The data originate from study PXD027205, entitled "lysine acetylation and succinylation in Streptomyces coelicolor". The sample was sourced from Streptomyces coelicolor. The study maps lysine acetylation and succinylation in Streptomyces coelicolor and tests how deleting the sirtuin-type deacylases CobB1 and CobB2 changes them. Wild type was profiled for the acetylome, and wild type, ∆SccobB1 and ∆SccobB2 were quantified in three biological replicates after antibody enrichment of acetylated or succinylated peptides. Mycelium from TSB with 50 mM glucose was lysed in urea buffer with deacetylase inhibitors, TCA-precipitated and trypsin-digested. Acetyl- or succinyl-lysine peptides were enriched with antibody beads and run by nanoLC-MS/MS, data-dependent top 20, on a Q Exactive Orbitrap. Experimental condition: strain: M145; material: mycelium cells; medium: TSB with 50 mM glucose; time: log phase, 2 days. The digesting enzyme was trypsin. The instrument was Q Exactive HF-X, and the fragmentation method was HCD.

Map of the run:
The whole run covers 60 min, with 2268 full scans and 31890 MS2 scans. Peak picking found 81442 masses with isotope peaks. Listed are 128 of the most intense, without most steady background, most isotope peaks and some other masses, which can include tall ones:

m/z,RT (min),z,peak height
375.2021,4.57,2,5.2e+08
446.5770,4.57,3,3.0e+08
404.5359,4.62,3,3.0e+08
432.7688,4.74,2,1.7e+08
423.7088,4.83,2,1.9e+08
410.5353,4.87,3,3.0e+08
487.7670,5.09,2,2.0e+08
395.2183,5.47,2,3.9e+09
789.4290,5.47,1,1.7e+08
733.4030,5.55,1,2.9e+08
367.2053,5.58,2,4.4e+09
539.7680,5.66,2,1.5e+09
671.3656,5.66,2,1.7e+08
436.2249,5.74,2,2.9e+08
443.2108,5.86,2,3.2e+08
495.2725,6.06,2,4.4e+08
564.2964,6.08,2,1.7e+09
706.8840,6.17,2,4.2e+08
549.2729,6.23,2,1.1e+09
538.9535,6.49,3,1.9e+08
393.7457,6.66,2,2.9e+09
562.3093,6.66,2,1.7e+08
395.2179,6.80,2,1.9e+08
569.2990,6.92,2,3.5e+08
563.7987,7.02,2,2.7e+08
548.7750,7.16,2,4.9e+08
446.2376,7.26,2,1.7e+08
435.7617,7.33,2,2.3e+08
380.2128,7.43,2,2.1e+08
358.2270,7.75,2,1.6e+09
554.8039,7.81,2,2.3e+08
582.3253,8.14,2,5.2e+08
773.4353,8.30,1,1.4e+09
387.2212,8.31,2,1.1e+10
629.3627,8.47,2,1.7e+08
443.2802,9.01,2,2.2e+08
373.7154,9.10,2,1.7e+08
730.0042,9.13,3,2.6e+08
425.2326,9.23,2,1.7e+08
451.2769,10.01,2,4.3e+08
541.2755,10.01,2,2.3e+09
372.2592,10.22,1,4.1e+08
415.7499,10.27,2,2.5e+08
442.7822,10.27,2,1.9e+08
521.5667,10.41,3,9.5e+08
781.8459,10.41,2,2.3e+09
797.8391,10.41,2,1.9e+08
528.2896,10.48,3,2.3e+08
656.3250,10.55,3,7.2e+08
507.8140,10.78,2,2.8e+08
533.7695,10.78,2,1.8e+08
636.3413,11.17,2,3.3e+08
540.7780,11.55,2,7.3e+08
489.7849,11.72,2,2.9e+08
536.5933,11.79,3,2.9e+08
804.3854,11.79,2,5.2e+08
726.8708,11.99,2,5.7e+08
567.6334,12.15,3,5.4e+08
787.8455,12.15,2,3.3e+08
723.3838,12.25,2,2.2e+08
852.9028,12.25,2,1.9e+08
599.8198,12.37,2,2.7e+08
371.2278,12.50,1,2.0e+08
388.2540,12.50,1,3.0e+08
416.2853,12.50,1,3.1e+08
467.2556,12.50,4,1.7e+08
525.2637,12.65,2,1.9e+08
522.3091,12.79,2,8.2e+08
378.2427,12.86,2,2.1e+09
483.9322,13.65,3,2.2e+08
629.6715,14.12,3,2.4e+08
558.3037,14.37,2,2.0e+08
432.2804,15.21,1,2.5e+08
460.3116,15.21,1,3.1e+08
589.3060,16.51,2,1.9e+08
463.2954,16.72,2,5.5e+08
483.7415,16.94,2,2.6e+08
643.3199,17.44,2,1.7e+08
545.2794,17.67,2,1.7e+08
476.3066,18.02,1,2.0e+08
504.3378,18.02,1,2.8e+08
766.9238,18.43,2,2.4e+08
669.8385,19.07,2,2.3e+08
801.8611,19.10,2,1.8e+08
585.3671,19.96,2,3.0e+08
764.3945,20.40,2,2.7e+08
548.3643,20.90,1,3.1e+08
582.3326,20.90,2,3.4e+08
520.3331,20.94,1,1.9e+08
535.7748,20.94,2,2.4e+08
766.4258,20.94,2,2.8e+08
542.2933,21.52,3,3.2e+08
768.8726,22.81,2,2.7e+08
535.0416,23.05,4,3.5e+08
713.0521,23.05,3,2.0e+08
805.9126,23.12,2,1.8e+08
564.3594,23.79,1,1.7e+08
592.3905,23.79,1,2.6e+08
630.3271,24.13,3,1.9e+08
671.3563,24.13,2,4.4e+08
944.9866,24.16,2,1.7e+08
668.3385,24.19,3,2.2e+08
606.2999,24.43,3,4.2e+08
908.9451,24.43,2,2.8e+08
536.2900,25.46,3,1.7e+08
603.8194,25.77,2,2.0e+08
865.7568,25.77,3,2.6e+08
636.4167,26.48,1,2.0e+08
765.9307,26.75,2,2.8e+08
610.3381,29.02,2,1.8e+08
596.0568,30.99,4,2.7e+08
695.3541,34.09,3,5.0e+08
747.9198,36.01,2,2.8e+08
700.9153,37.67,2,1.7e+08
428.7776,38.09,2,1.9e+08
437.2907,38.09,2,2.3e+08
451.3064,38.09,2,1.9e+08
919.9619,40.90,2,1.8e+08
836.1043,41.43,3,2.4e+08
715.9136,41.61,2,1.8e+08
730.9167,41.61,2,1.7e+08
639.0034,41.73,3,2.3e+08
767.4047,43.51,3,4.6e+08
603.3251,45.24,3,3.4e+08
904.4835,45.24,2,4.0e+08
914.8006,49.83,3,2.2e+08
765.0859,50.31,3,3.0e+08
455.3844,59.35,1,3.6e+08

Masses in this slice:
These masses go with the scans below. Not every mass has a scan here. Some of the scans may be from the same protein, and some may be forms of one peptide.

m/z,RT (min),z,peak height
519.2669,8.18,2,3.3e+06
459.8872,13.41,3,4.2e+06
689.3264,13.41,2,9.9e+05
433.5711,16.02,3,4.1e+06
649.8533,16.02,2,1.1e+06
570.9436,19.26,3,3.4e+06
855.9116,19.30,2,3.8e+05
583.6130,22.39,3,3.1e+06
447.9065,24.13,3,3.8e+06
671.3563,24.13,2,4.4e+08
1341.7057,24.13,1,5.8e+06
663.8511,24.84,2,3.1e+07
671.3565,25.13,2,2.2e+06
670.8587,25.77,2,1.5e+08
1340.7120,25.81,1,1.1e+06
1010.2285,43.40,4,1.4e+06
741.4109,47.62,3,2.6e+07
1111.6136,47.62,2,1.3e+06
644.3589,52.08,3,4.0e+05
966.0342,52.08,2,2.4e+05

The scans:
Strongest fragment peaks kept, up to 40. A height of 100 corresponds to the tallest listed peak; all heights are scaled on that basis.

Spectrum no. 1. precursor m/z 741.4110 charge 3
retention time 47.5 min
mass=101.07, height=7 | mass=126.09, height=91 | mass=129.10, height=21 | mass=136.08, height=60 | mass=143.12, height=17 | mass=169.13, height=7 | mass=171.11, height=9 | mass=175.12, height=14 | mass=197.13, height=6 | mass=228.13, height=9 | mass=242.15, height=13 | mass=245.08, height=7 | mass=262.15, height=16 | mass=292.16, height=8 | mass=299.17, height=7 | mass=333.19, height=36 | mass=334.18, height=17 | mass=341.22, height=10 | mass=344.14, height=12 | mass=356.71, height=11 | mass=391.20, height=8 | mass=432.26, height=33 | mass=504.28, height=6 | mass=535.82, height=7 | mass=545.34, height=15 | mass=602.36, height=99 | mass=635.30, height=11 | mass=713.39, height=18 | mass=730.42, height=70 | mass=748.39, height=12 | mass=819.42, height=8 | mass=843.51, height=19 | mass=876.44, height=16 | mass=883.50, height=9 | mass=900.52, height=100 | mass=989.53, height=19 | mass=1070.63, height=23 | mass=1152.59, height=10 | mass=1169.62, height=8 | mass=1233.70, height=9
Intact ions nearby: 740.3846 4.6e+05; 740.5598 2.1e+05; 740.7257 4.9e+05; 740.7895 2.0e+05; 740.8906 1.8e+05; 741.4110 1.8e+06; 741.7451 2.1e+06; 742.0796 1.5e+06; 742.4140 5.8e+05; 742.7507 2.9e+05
Top candidate: YKDEVIAGLYK(ac)GLQGLVASR
Est. probability: 99%
Protein: Dihydrolipoyl dehydrogenase (pdhL, Q9S2Q6)
Labelled peaks:
imm Q	101.07
imm K(ac)-NH3	126.09
imm Y	136.08
imm K(ac)	143.12
GL internal	171.11
y1+	175.12
K(ac)G internal	228.13
LQ internal	242.15
DE internal	245.08
y2+	262.15
b2+	292.16
GLQ internal	299.17
y3+	333.19
YK(ac) internal	334.18
K(ac)GL internal	341.22
DEV internal	344.14
y7-H2O++	356.71
YK(ac)G internal	391.20
y4+	432.26
GLYK(ac) internal	504.28
y10++	535.82
y5+	545.34
y6+	602.36
b5+	635.30
y7-NH3+	713.39
y7+	730.42
b6+	748.39
b7+	819.42
y8+	843.51
b8+	876.44
y9-NH3+	883.50
y9+	900.52
b9+	989.53
y10+	1070.63
b10+	1152.59
y11+	1233.70

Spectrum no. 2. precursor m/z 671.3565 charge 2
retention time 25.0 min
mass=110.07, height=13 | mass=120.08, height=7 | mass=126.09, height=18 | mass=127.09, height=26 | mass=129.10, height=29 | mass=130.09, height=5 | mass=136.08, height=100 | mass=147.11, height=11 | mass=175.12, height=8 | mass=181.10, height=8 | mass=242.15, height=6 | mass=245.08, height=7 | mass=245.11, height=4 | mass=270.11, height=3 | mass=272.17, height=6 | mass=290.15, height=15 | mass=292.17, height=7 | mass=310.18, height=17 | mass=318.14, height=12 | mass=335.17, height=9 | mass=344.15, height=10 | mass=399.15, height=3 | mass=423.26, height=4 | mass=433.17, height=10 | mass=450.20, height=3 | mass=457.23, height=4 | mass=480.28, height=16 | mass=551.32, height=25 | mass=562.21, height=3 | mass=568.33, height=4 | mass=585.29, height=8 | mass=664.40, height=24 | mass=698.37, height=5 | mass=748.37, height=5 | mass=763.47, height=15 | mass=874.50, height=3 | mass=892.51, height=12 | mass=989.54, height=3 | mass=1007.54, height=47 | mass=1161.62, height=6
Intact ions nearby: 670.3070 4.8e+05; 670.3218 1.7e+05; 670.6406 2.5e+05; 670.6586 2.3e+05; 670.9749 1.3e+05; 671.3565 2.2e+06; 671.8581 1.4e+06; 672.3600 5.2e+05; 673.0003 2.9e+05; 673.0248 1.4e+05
Top candidate: YK(carb)DEVIAGLYK
Est. probability: 90%
Protein: Dihydrolipoyl dehydrogenase (pdhL, Q9S2Q6)
Labelled peaks:
y1-H2O+	129.10
y1-NH3+	130.09
imm Y	136.08
y1+	147.11
IAG internal	242.15
DE internal	245.08
y2-H2O+	292.17
y2+	310.18
b2-NH3+	318.14
b2+	335.17
DEV internal	344.15
y3+	423.26
b3-NH3+	433.17
b3+	450.20
DEVI internal	457.23
y4+	480.28
y5+	551.32
b4-NH3+	562.21
y6+	664.40
y7+	763.47
y8-H2O+	874.50
y8+	892.51
y9-H2O+	989.54
y9+	1007.54
y10-NH3+	1161.62

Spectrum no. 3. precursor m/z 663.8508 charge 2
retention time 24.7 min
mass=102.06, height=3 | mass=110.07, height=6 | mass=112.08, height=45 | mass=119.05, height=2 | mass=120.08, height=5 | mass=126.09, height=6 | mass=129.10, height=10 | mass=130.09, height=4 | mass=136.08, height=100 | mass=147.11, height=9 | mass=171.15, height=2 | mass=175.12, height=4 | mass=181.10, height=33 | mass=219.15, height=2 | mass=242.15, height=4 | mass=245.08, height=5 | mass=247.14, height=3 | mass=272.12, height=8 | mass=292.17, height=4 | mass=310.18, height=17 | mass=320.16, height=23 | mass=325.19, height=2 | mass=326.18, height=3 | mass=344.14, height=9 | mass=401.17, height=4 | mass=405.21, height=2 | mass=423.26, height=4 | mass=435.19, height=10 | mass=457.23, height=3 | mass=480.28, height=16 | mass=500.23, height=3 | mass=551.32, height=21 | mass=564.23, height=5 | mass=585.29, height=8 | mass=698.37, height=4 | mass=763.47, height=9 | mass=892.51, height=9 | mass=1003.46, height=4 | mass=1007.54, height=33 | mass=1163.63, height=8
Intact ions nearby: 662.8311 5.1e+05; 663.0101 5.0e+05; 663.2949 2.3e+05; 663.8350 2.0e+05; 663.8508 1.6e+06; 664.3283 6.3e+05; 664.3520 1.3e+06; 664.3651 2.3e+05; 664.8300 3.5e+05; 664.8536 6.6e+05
Compared with scan 2, this peptide measures about 15.01 Da lighter. The peaks in common include scan 2's y1+, y2+, y3+, y4+, y5+, y7+, y8+ and y9+. Shifted by that mass: scan 2's b2+ to 320.16, b3+ to 435.19.
Top candidate: YK(fo)DEVIAGLYK
Est. probability: 90%
Protein: Dihydrolipoyl dehydrogenase (pdhL, Q9S2Q6)
Labelled peaks:
imm E	102.06
y1-H2O+	129.10
y1-NH3+	130.09
imm Y	136.08
y1+	147.11
IAG internal	242.15
DE internal	245.08
K(fo)D internal	272.12
a2+	292.17
y2+	310.18
b2+	320.16
DEV internal	344.14
K(fo)DE internal	401.17
AGLY internal	405.21
y3+	423.26
b3+	435.19
DEVI internal	457.23
y4+	480.28
K(fo)DEV internal	500.23
y5+	551.32
b4+	564.23
y7+	763.47
y8+	892.51
y9+	1007.54
y10+	1163.63

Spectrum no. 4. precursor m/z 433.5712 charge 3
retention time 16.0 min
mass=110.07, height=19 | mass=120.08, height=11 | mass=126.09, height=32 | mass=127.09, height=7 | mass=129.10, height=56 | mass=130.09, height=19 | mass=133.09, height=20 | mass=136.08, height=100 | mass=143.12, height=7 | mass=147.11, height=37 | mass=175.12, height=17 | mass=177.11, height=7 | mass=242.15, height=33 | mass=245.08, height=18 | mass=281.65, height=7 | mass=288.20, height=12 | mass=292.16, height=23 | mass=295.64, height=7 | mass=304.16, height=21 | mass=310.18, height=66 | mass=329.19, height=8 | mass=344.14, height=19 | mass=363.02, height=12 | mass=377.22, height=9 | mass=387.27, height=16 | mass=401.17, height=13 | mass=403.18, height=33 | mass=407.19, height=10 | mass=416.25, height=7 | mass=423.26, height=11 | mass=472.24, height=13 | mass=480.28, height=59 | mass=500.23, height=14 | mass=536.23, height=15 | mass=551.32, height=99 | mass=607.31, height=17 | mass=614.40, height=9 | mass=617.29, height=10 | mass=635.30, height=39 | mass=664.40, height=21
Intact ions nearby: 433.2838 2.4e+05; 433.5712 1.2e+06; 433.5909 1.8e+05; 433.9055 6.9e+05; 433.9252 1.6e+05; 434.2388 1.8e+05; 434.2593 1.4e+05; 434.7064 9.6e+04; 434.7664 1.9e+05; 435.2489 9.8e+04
Relative to scan 3, the neutral mass is about 28.00 Da lighter. Recurring here: scan 3's y1+, y2+, y3+, y4+ and y5+. Shifted by that mass: scan 3's b2+ to 292.16, b3+ to 407.19, b4+ to 536.23.
Top candidate: YKDEVIAGLYK
Est. probability: 99%
Protein: Dihydrolipoyl dehydrogenase (pdhL, Q9S2Q6)
Labelled peaks:
y1-H2O+	129.10
y1-NH3+	130.09
imm Y	136.08
y1+	147.11
IAG internal	242.15
DE internal	245.08
b2+	292.16
y2+	310.18
DEV internal	344.14
b3+	407.19
y3+	423.26
KDEV internal	472.24
y4+	480.28
b4+	536.23
y5+	551.32
a5+	607.31
b5-H2O+	617.29
b5+	635.30
y6+	664.40

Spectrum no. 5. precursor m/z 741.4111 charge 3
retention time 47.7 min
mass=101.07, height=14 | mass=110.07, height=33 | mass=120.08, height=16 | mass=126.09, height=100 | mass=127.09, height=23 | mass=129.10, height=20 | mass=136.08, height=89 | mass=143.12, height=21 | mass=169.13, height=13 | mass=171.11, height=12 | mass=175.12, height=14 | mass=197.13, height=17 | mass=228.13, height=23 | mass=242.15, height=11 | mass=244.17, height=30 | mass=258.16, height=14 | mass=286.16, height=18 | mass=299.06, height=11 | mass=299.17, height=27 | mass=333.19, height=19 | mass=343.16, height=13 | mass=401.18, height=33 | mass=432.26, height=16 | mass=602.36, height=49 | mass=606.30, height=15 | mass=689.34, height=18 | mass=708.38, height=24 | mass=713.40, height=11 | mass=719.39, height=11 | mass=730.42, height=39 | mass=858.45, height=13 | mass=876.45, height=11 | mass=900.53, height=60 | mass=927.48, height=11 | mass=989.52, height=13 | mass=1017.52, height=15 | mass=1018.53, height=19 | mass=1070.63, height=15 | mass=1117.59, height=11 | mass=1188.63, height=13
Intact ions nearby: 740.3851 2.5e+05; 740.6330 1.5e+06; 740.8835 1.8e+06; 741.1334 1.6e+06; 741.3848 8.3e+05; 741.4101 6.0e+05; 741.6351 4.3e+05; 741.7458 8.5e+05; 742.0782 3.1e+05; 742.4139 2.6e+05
The same precursor as scan 1 and at about the same time. Shared peaks include that scan's b9+, y1+, y3+, y4+, y6+, y7+, y9+ and y10+.
Top candidate: YKDEVIAGLYK(ac)GLQGLVASR
Est. probability: 90%
Protein: Dihydrolipoyl dehydrogenase (pdhL, Q9S2Q6)
Labelled peaks:
imm Q	101.07
imm K(ac)-NH3	126.09
imm Y	136.08
imm K(ac)	143.12
y1+	175.12
IAG internal	242.15
GLQ internal	299.17
y3+	333.19
y4+	432.26
y6+	602.36
y7-NH3+	713.40
y7+	730.42
b8+	876.45
y9+	900.53
b9+	989.52
y10+	1070.63

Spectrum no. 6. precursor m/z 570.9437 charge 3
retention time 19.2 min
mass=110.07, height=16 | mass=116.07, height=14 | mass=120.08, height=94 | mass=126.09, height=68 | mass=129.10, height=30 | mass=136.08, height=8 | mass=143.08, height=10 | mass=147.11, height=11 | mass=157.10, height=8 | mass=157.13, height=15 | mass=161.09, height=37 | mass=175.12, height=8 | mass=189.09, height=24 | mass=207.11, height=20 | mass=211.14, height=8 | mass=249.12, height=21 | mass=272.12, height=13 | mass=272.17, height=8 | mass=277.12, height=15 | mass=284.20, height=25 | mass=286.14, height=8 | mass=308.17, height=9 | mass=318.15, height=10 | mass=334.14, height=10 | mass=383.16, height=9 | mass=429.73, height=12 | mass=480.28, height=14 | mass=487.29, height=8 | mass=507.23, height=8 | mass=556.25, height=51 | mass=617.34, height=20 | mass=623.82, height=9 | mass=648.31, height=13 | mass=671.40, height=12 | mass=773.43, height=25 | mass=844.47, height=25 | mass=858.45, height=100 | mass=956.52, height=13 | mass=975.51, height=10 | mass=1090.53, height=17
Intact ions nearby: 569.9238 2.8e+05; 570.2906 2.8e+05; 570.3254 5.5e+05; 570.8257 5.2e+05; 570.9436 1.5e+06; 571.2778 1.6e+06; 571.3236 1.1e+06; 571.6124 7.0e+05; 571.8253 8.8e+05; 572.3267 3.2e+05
Top candidate: TSFEGVDMAGVHK(ac)YK
Est. probability: 99%
Protein: Dihydrolipoyl dehydrogenase (pdhL, Q9S2Q6)
Labelled peaks:
imm H	110.07
imm F	120.08
imm K(ac)-NH3	126.09
y1-H2O+	129.10
imm Y	136.08
y1+	147.11
a2+	161.09
b2+	189.09
GVD internal	272.12
EGV internal	286.14
b3-H2O+	318.15
FEG internal	334.14
y3+	480.28
y4+	617.34
y11++	623.82
y6+	773.43
y7+	844.47
y8+	975.51
y9+	1090.53

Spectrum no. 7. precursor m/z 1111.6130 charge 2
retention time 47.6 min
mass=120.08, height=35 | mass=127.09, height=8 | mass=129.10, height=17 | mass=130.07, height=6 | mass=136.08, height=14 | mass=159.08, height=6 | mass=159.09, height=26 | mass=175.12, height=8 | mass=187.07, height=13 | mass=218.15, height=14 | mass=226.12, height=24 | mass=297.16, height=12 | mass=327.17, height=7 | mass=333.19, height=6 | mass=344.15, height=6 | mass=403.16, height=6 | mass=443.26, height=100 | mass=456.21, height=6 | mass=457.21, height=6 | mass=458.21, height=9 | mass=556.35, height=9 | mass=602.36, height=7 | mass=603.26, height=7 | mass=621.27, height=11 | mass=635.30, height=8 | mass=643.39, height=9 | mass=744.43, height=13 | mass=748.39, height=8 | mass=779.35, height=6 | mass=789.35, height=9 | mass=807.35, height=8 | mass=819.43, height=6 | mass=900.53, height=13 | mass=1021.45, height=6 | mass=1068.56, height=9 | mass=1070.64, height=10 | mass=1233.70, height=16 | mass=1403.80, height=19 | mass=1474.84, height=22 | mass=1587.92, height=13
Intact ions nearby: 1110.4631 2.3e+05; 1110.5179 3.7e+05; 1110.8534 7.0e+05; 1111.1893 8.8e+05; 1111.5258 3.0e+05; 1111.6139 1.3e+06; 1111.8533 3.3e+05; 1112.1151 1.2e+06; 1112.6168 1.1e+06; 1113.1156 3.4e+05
Same neutral mass as scan 5, in a different charge state and at about the same time. The peaks in common include that scan's y1+, y3+, y6+, y9+ and y10+.
Top candidate: YKDEVIAGLYK(ac)GLQGLVASR
Est. probability: 90%
Protein: Dihydrolipoyl dehydrogenase (pdhL, Q9S2Q6)
Labelled peaks:
imm Y	136.08
y1+	175.12
y3+	333.19
DEV internal	344.15
y6+	602.36
b5+	635.30
b6+	748.39
b7+	819.43
y9+	900.53
y10+	1070.64
y11+	1233.70
y13+	1403.80
y14+	1474.84
y15+	1587.92

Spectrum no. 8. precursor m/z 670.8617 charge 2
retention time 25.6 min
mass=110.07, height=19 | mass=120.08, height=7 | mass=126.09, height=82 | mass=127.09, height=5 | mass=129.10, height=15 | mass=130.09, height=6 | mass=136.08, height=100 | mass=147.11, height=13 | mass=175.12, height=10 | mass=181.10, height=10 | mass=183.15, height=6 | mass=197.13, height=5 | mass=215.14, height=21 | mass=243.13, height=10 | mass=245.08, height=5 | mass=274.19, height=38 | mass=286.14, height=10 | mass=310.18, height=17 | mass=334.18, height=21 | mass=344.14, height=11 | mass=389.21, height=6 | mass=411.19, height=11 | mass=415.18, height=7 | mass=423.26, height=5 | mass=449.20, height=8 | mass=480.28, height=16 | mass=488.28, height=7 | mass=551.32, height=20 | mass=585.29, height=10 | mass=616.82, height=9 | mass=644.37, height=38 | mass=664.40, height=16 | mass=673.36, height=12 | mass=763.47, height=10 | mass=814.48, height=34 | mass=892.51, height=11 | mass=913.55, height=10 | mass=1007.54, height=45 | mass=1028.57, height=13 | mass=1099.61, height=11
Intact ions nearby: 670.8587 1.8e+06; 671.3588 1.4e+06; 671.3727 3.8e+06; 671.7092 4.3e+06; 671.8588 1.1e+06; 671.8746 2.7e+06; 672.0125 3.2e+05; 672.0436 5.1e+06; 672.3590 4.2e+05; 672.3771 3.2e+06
Relative to scan 4, the neutral mass is about 42.02 Da heavier. Recurring here: scan 4's y1+, y2+, y3+, y4+, y5+ and y6+. Shifted by that mass: scan 4's b2+ to 334.18, b3+ to 449.20.
Top candidate: YK(ac)DEVIAGLYK
Est. probability: 99%
Protein: Dihydrolipoyl dehydrogenase (pdhL, Q9S2Q6)
Labelled peaks:
imm K(ac)-NH3	126.09
y1-H2O+	129.10
y1-NH3+	130.09
imm Y	136.08
y1+	147.11
DE internal	245.08
K(ac)D internal	286.14
y2+	310.18
b2+	334.18
DEV internal	344.14
K(ac)DE internal	415.18
y3+	423.26
b3+	449.20
y4+	480.28
y5+	551.32
y6+	664.40
y7+	763.47
y8+	892.51
y9+	1007.54

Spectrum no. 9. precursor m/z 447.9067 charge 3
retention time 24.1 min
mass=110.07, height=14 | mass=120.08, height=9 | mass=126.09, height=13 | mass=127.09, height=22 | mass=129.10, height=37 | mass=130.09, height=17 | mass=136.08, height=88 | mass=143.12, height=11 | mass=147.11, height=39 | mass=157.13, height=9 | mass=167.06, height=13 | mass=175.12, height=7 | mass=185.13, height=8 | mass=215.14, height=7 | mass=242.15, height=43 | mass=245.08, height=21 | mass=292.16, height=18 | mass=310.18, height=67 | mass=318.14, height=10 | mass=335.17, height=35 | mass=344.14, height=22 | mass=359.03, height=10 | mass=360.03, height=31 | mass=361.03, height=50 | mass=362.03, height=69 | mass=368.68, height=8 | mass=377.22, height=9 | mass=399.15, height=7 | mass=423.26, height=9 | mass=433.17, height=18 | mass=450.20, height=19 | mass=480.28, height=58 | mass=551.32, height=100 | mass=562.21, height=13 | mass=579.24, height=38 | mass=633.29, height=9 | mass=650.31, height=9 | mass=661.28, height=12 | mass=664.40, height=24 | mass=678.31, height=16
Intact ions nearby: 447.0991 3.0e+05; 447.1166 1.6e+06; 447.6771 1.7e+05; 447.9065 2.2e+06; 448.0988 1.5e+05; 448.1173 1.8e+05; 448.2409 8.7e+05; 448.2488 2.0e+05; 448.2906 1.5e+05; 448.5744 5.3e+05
Same neutral mass as scan 2, in a different charge state. A modification may sit on another residue here, which would move the fragments between the two sites. The peaks in common include that scan's b2+, b3+, y1+, y2+, y3+, y4+, y5+ and y6+.
Top candidate: (carb)-YKDEVIAGLYK
Est. probability: 60%
Not ruled out: YK(carb)DEVIAGLYK [30%]
Positional isomers that this scan does not fully resolve.
Protein: Dihydrolipoyl dehydrogenase (pdhL, Q9S2Q6)
Labelled peaks for the first candidate:
y1-H2O+	129.10
y1-NH3+	130.09
imm Y	136.08
y1+	147.11
IA-CO internal	157.13
IA internal	185.13
IAG internal	242.15
DE internal	245.08
y2-H2O+	292.16
y2+	310.18
b2-NH3+	318.14
b2+	335.17
DEV internal	344.14
y3+	423.26
b3-NH3+	433.17
b3+	450.20
y4+	480.28
y5+	551.32
b4-NH3+	562.21
b4+	579.24
a5+	650.31
b5-NH3+	661.28
y6+	664.40
b5+	678.31

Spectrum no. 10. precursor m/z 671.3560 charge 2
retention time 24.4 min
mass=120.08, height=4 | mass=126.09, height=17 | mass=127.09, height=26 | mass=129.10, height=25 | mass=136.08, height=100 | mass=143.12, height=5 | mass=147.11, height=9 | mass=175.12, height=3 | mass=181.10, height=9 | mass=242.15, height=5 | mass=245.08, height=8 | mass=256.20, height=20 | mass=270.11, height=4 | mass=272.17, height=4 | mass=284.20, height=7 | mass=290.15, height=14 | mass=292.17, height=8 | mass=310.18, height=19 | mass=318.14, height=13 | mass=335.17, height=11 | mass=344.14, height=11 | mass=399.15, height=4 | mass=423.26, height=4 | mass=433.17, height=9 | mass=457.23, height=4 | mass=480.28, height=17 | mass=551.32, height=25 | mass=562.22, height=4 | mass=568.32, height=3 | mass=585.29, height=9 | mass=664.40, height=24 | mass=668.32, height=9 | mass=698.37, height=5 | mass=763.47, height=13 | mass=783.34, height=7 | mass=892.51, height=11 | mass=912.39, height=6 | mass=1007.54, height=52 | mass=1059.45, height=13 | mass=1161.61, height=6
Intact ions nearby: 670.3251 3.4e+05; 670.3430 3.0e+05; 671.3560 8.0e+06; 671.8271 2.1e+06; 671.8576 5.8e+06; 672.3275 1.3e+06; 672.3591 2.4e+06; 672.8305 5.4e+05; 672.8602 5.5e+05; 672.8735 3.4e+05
Same precursor as scan 2. Recurring here: scan 2's y2+, y3+, y4+, y5+, y6+, y7+, y8+ and y9+.
Top candidate: YK(carb)DEVIAGLYK
Est. probability: 90%
Protein: Dihydrolipoyl dehydrogenase (pdhL, Q9S2Q6)
Labelled peaks:
y1-H2O+	129.10
imm Y	136.08
y1+	147.11
IAG internal	242.15
DE internal	245.08
VIA internal	284.20
y2-H2O+	292.17
y2+	310.18
b2-NH3+	318.14
b2+	335.17
DEV internal	344.14
y3+	423.26
b3-NH3+	433.17
DEVI internal	457.23
y4+	480.28
y5+	551.32
b4-NH3+	562.22
y6+	664.40
y7+	763.47
y8+	892.51
y9+	1007.54
y10-NH3+	1161.61

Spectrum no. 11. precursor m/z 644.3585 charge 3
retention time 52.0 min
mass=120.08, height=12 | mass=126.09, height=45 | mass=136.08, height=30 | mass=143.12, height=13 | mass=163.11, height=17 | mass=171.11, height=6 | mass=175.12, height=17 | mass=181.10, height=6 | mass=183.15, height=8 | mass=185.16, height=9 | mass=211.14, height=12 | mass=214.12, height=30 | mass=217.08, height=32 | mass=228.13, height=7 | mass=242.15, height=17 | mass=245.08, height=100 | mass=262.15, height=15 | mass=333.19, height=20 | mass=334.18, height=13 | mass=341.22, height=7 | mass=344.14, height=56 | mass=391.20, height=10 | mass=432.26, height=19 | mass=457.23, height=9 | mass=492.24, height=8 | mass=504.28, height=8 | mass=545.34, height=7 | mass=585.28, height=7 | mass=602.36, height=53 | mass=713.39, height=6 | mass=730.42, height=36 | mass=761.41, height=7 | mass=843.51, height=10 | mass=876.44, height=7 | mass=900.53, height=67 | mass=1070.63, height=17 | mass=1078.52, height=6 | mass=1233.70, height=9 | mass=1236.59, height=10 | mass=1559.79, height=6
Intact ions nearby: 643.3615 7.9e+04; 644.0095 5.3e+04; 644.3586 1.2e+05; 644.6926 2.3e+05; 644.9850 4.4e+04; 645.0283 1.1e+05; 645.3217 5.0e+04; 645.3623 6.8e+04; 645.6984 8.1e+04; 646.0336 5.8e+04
Against scan 1, this peptide measures about 291.16 Da lighter. Recurring here: scan 1's y4+, y5+, y6+, y7+, y8+, y9+, y10+ and y11+. Moved by the same mass: scan 1's b5+ to 344.14 (b3+ here), b6+ to 457.23 (b4+ here).
Top candidate: DEVIAGLYK(ac)GLQGLVASR
Est. probability: 99%
Protein: Dihydrolipoyl dehydrogenase (pdhL, Q9S2Q6)
Labelled peaks:
imm K(ac)-NH3	126.09
imm Y	136.08
imm K(ac)	143.12
GL internal	171.11
y1+	175.12
a2+	217.08
K(ac)G internal	228.13
LQ internal	242.15
b2+	245.08
y2+	262.15
y3+	333.19
YK(ac) internal	334.18
K(ac)GL internal	341.22
b3+	344.14
YK(ac)G internal	391.20
y4+	432.26
b4+	457.23
GLYK(ac) internal	504.28
y5+	545.34
y6+	602.36
y7-NH3+	713.39
y7+	730.42
y8+	843.51
y9+	900.53
y10+	1070.63
y11+	1233.70

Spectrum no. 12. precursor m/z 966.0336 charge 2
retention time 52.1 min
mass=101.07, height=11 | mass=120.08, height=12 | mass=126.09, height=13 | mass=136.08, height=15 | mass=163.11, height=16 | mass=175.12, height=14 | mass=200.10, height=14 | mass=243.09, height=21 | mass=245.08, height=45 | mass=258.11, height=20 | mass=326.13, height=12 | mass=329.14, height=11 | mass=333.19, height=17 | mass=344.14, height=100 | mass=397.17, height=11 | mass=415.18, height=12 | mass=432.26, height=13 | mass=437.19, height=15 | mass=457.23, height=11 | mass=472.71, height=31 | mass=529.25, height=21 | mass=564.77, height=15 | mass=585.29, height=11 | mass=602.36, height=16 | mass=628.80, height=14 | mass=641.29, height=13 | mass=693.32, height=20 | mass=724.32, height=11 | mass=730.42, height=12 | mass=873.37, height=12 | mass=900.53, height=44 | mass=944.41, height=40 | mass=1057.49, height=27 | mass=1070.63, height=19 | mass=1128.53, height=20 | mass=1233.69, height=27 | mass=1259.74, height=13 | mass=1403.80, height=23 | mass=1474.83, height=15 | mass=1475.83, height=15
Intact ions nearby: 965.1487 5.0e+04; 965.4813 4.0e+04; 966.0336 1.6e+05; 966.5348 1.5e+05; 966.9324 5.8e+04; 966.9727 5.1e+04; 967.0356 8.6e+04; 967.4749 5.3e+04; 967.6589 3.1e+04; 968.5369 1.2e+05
The same neutral mass as scan 11, in a different charge state and at about the same time. The peaks in common include that scan's y1+, y3+, y4+, y6+, y7+, y9+, y10+ and y11+.
Top candidate: DEVIAGLYK(ac)GLQGLVASR
Est. probability: 99%
Protein: Dihydrolipoyl dehydrogenase (pdhL, Q9S2Q6)
Labelled peaks:
imm Q	101.07
imm K(ac)-NH3	126.09
imm Y	136.08
y1+	175.12
b2+	245.08
b3-H2O+	326.13
y3+	333.19
b3+	344.14
y4+	432.26
b4+	457.23
b6+	585.29
y6+	602.36
y7+	730.42
y9+	900.53
y10+	1070.63
y11+	1233.69
y13+	1403.80
y14+	1474.83
y14+ isotope	1475.83

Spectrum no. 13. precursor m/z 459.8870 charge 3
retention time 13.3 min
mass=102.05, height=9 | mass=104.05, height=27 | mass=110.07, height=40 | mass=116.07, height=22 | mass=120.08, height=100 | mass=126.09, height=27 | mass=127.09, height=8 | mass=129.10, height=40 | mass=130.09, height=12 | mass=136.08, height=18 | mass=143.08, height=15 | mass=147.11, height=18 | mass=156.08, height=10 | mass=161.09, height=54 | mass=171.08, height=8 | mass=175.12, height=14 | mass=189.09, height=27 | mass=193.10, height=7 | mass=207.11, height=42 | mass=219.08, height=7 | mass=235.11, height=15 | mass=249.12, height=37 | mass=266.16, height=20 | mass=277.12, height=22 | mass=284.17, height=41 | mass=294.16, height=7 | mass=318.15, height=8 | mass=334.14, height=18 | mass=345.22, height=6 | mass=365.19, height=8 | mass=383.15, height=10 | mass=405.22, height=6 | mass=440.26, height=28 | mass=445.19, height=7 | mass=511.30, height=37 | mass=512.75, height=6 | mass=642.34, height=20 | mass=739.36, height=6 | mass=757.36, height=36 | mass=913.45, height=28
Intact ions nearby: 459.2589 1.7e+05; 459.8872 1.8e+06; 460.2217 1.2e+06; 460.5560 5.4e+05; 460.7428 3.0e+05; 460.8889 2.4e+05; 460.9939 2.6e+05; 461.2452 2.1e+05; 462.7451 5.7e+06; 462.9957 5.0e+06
Compared with scan 6, the neutral mass is about 333.17 Da lighter. Recurring here: that scan's b2+ and y1+. Moved by the same mass: that scan's y4+ to 284.17 (y2+ here), y6+ to 440.26 (y4+ here), y7+ to 511.30 (y5+ here), y8+ to 642.34 (y6+ here), y9+ to 757.36 (y7+ here).
Top candidate: TSFEGVDMAGVHK
Est. probability: 99%
Protein: Dihydrolipoyl dehydrogenase (pdhL, Q9S2Q6)
Labelled peaks:
imm E	102.05
imm M	104.05
imm H	110.07
imm F	120.08
y1-H2O+	129.10
y1-NH3+	130.09
y1+	147.11
a2+	161.09
b2-H2O+	171.08
b2+	189.09
SF-CO internal	207.11
SF internal	235.11
FE-CO internal	249.12
y2-H2O+	266.16
FE internal	277.12
y2+	284.17
GVH internal	294.16
b3-H2O+	318.15
FEG internal	334.14
AGVH internal	365.19
y4+	440.26
y5+	511.30
y10-H2O++	512.75
y6+	642.34
y7-H2O+	739.36
y7+	757.36
y9+	913.45

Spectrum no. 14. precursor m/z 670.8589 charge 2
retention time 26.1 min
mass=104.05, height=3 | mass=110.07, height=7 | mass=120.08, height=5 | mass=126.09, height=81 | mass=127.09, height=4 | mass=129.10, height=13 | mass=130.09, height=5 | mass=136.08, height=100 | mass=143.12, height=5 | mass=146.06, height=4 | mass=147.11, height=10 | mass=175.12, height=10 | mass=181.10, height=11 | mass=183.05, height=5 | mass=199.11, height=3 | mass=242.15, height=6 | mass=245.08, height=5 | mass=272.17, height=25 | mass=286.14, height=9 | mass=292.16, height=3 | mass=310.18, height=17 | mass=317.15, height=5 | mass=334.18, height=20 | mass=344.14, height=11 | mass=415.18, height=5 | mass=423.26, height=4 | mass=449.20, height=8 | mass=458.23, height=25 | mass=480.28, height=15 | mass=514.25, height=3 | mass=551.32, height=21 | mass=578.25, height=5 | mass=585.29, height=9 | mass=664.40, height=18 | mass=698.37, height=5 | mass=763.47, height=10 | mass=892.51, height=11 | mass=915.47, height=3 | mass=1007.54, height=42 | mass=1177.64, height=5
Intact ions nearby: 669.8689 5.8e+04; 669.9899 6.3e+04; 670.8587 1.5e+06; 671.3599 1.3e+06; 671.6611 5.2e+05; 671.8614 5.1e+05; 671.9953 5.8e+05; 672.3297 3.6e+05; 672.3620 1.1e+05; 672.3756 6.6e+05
The same precursor as scan 8. Recurring here: that scan's y2+, y3+, y4+, y5+, y6+, y7+, y8+ and y9+.
Top candidate: YK(ac)DEVIAGLYK
Est. probability: 99%
Protein: Dihydrolipoyl dehydrogenase (pdhL, Q9S2Q6)
Labelled peaks:
imm K(ac)-NH3	126.09
y1-H2O+	129.10
y1-NH3+	130.09
imm Y	136.08
imm K(ac)	143.12
y1+	147.11
IAG internal	242.15
DE internal	245.08
K(ac)D internal	286.14
y2-H2O+	292.16
y2+	310.18
b2-NH3+	317.15
b2+	334.18
DEV internal	344.14
K(ac)DE internal	415.18
y3+	423.26
b3+	449.20
y4+	480.28
K(ac)DEV internal	514.25
y5+	551.32
b4+	578.25
y6+	664.40
y7+	763.47
y8+	892.51
y9+	1007.54
y10+	1177.64

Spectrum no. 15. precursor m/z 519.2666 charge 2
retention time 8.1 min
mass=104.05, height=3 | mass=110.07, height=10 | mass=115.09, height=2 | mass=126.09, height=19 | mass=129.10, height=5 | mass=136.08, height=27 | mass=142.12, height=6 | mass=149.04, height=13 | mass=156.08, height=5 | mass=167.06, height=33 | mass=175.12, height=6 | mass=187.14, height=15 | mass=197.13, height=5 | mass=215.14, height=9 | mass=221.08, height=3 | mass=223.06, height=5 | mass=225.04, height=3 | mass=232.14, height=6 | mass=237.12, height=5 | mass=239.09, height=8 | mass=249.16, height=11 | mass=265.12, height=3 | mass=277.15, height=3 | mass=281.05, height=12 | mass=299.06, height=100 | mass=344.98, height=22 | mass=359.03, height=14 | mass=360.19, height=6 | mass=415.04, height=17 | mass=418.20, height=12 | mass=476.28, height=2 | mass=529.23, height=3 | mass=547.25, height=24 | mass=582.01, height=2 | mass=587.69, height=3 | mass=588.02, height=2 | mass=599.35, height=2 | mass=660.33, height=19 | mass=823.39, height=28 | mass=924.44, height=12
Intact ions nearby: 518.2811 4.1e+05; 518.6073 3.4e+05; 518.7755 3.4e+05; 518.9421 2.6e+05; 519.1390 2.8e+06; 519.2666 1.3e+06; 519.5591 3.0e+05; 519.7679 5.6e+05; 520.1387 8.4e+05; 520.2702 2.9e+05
Top candidate: ITYIEGEGR
Est. probability: 99%
Protein: Dihydrolipoyl dehydrogenase (pdhL, Q9S2Q6)
Labelled peaks:
imm Y	136.08
y1+	175.12
a2+	187.14
b2-H2O+	197.13
b2+	215.14
y2+	232.14
b3-H2O+	360.19
y4+	418.20
y5-H2O+	529.23
y5+	547.25
y6+	660.33
y7+	823.39
y8+	924.44

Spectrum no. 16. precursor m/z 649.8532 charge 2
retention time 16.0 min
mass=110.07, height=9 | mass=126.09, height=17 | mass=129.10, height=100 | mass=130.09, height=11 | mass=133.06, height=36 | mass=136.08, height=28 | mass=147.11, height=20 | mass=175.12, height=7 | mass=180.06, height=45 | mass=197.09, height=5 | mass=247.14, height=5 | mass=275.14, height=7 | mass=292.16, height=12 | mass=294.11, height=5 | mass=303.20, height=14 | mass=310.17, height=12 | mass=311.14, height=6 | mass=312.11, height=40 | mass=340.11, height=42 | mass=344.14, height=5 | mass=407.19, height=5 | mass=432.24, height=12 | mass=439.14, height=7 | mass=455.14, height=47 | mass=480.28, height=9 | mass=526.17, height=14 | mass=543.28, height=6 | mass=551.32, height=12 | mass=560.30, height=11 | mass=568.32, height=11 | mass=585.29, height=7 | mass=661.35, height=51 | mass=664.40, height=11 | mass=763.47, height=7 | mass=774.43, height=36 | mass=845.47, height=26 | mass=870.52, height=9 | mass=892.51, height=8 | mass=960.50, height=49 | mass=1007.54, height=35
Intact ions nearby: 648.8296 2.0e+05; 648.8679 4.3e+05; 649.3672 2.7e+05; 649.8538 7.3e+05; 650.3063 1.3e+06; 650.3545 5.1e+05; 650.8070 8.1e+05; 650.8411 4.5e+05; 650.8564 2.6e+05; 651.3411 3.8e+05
The same neutral mass as scan 4, in a different charge state and at about the same time. The peaks in common include scan 4's b2+, b3+, y1+, y2+, y4+, y5+ and y6+.
Top candidate: YKDEVIAGLYK
Est. probability: 99%
Protein: Dihydrolipoyl dehydrogenase (pdhL, Q9S2Q6)
Labelled peaks:
y1-H2O+	129.10
y1-NH3+	130.09
imm Y	136.08
y1+	147.11
b2-NH3+	275.14
b2+	292.16
y2+	310.17
DEV internal	344.14
b3+	407.19
y4+	480.28
y5+	551.32
y10++	568.32
y6+	664.40
y7+	763.47
y8+	892.51
y9+	1007.54

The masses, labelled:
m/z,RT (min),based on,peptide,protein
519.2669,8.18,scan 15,ITYIEGEGR,pdhL
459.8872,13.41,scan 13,TSFEGVDMAGVHK,pdhL
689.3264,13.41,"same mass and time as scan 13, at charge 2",TSFEGVDMAGVHK,pdhL
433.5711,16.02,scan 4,YKDEVIAGLYK,pdhL
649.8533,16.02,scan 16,YKDEVIAGLYK,pdhL
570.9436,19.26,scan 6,TSFEGVDMAGVHK(ac)YK,pdhL
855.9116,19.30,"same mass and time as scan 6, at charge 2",TSFEGVDMAGVHK(ac)YK,pdhL
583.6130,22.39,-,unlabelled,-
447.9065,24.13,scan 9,(carb)-YKDEVIAGLYK (site uncertain),pdhL
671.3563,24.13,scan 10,YK(carb)DEVIAGLYK,pdhL
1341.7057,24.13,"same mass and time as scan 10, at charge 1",YK(carb)DEVIAGLYK,pdhL
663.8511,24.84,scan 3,YK(fo)DEVIAGLYK,pdhL
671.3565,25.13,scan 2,YK(carb)DEVIAGLYK,pdhL
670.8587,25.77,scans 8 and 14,YK(ac)DEVIAGLYK,pdhL
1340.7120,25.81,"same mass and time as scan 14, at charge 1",YK(ac)DEVIAGLYK,pdhL
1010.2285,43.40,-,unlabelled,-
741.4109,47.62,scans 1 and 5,YKDEVIAGLYK(ac)GLQGLVASR,pdhL
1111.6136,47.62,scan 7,YKDEVIAGLYK(ac)GLQGLVASR,pdhL
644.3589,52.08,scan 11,DEVIAGLYK(ac)GLQGLVASR,pdhL
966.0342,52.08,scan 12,DEVIAGLYK(ac)GLQGLVASR,pdhL

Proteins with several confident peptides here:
- Scans 1, 2, 3, 4, 5, 6, 7, 8, 9, 10, 11, 12, 13, 14, 15 and 16: 6 peptides of Dihydrolipoyl dehydrogenase (pdhL, Q9S2Q6). These scans cover residues 101-133 and 135-143 of its 486 residues.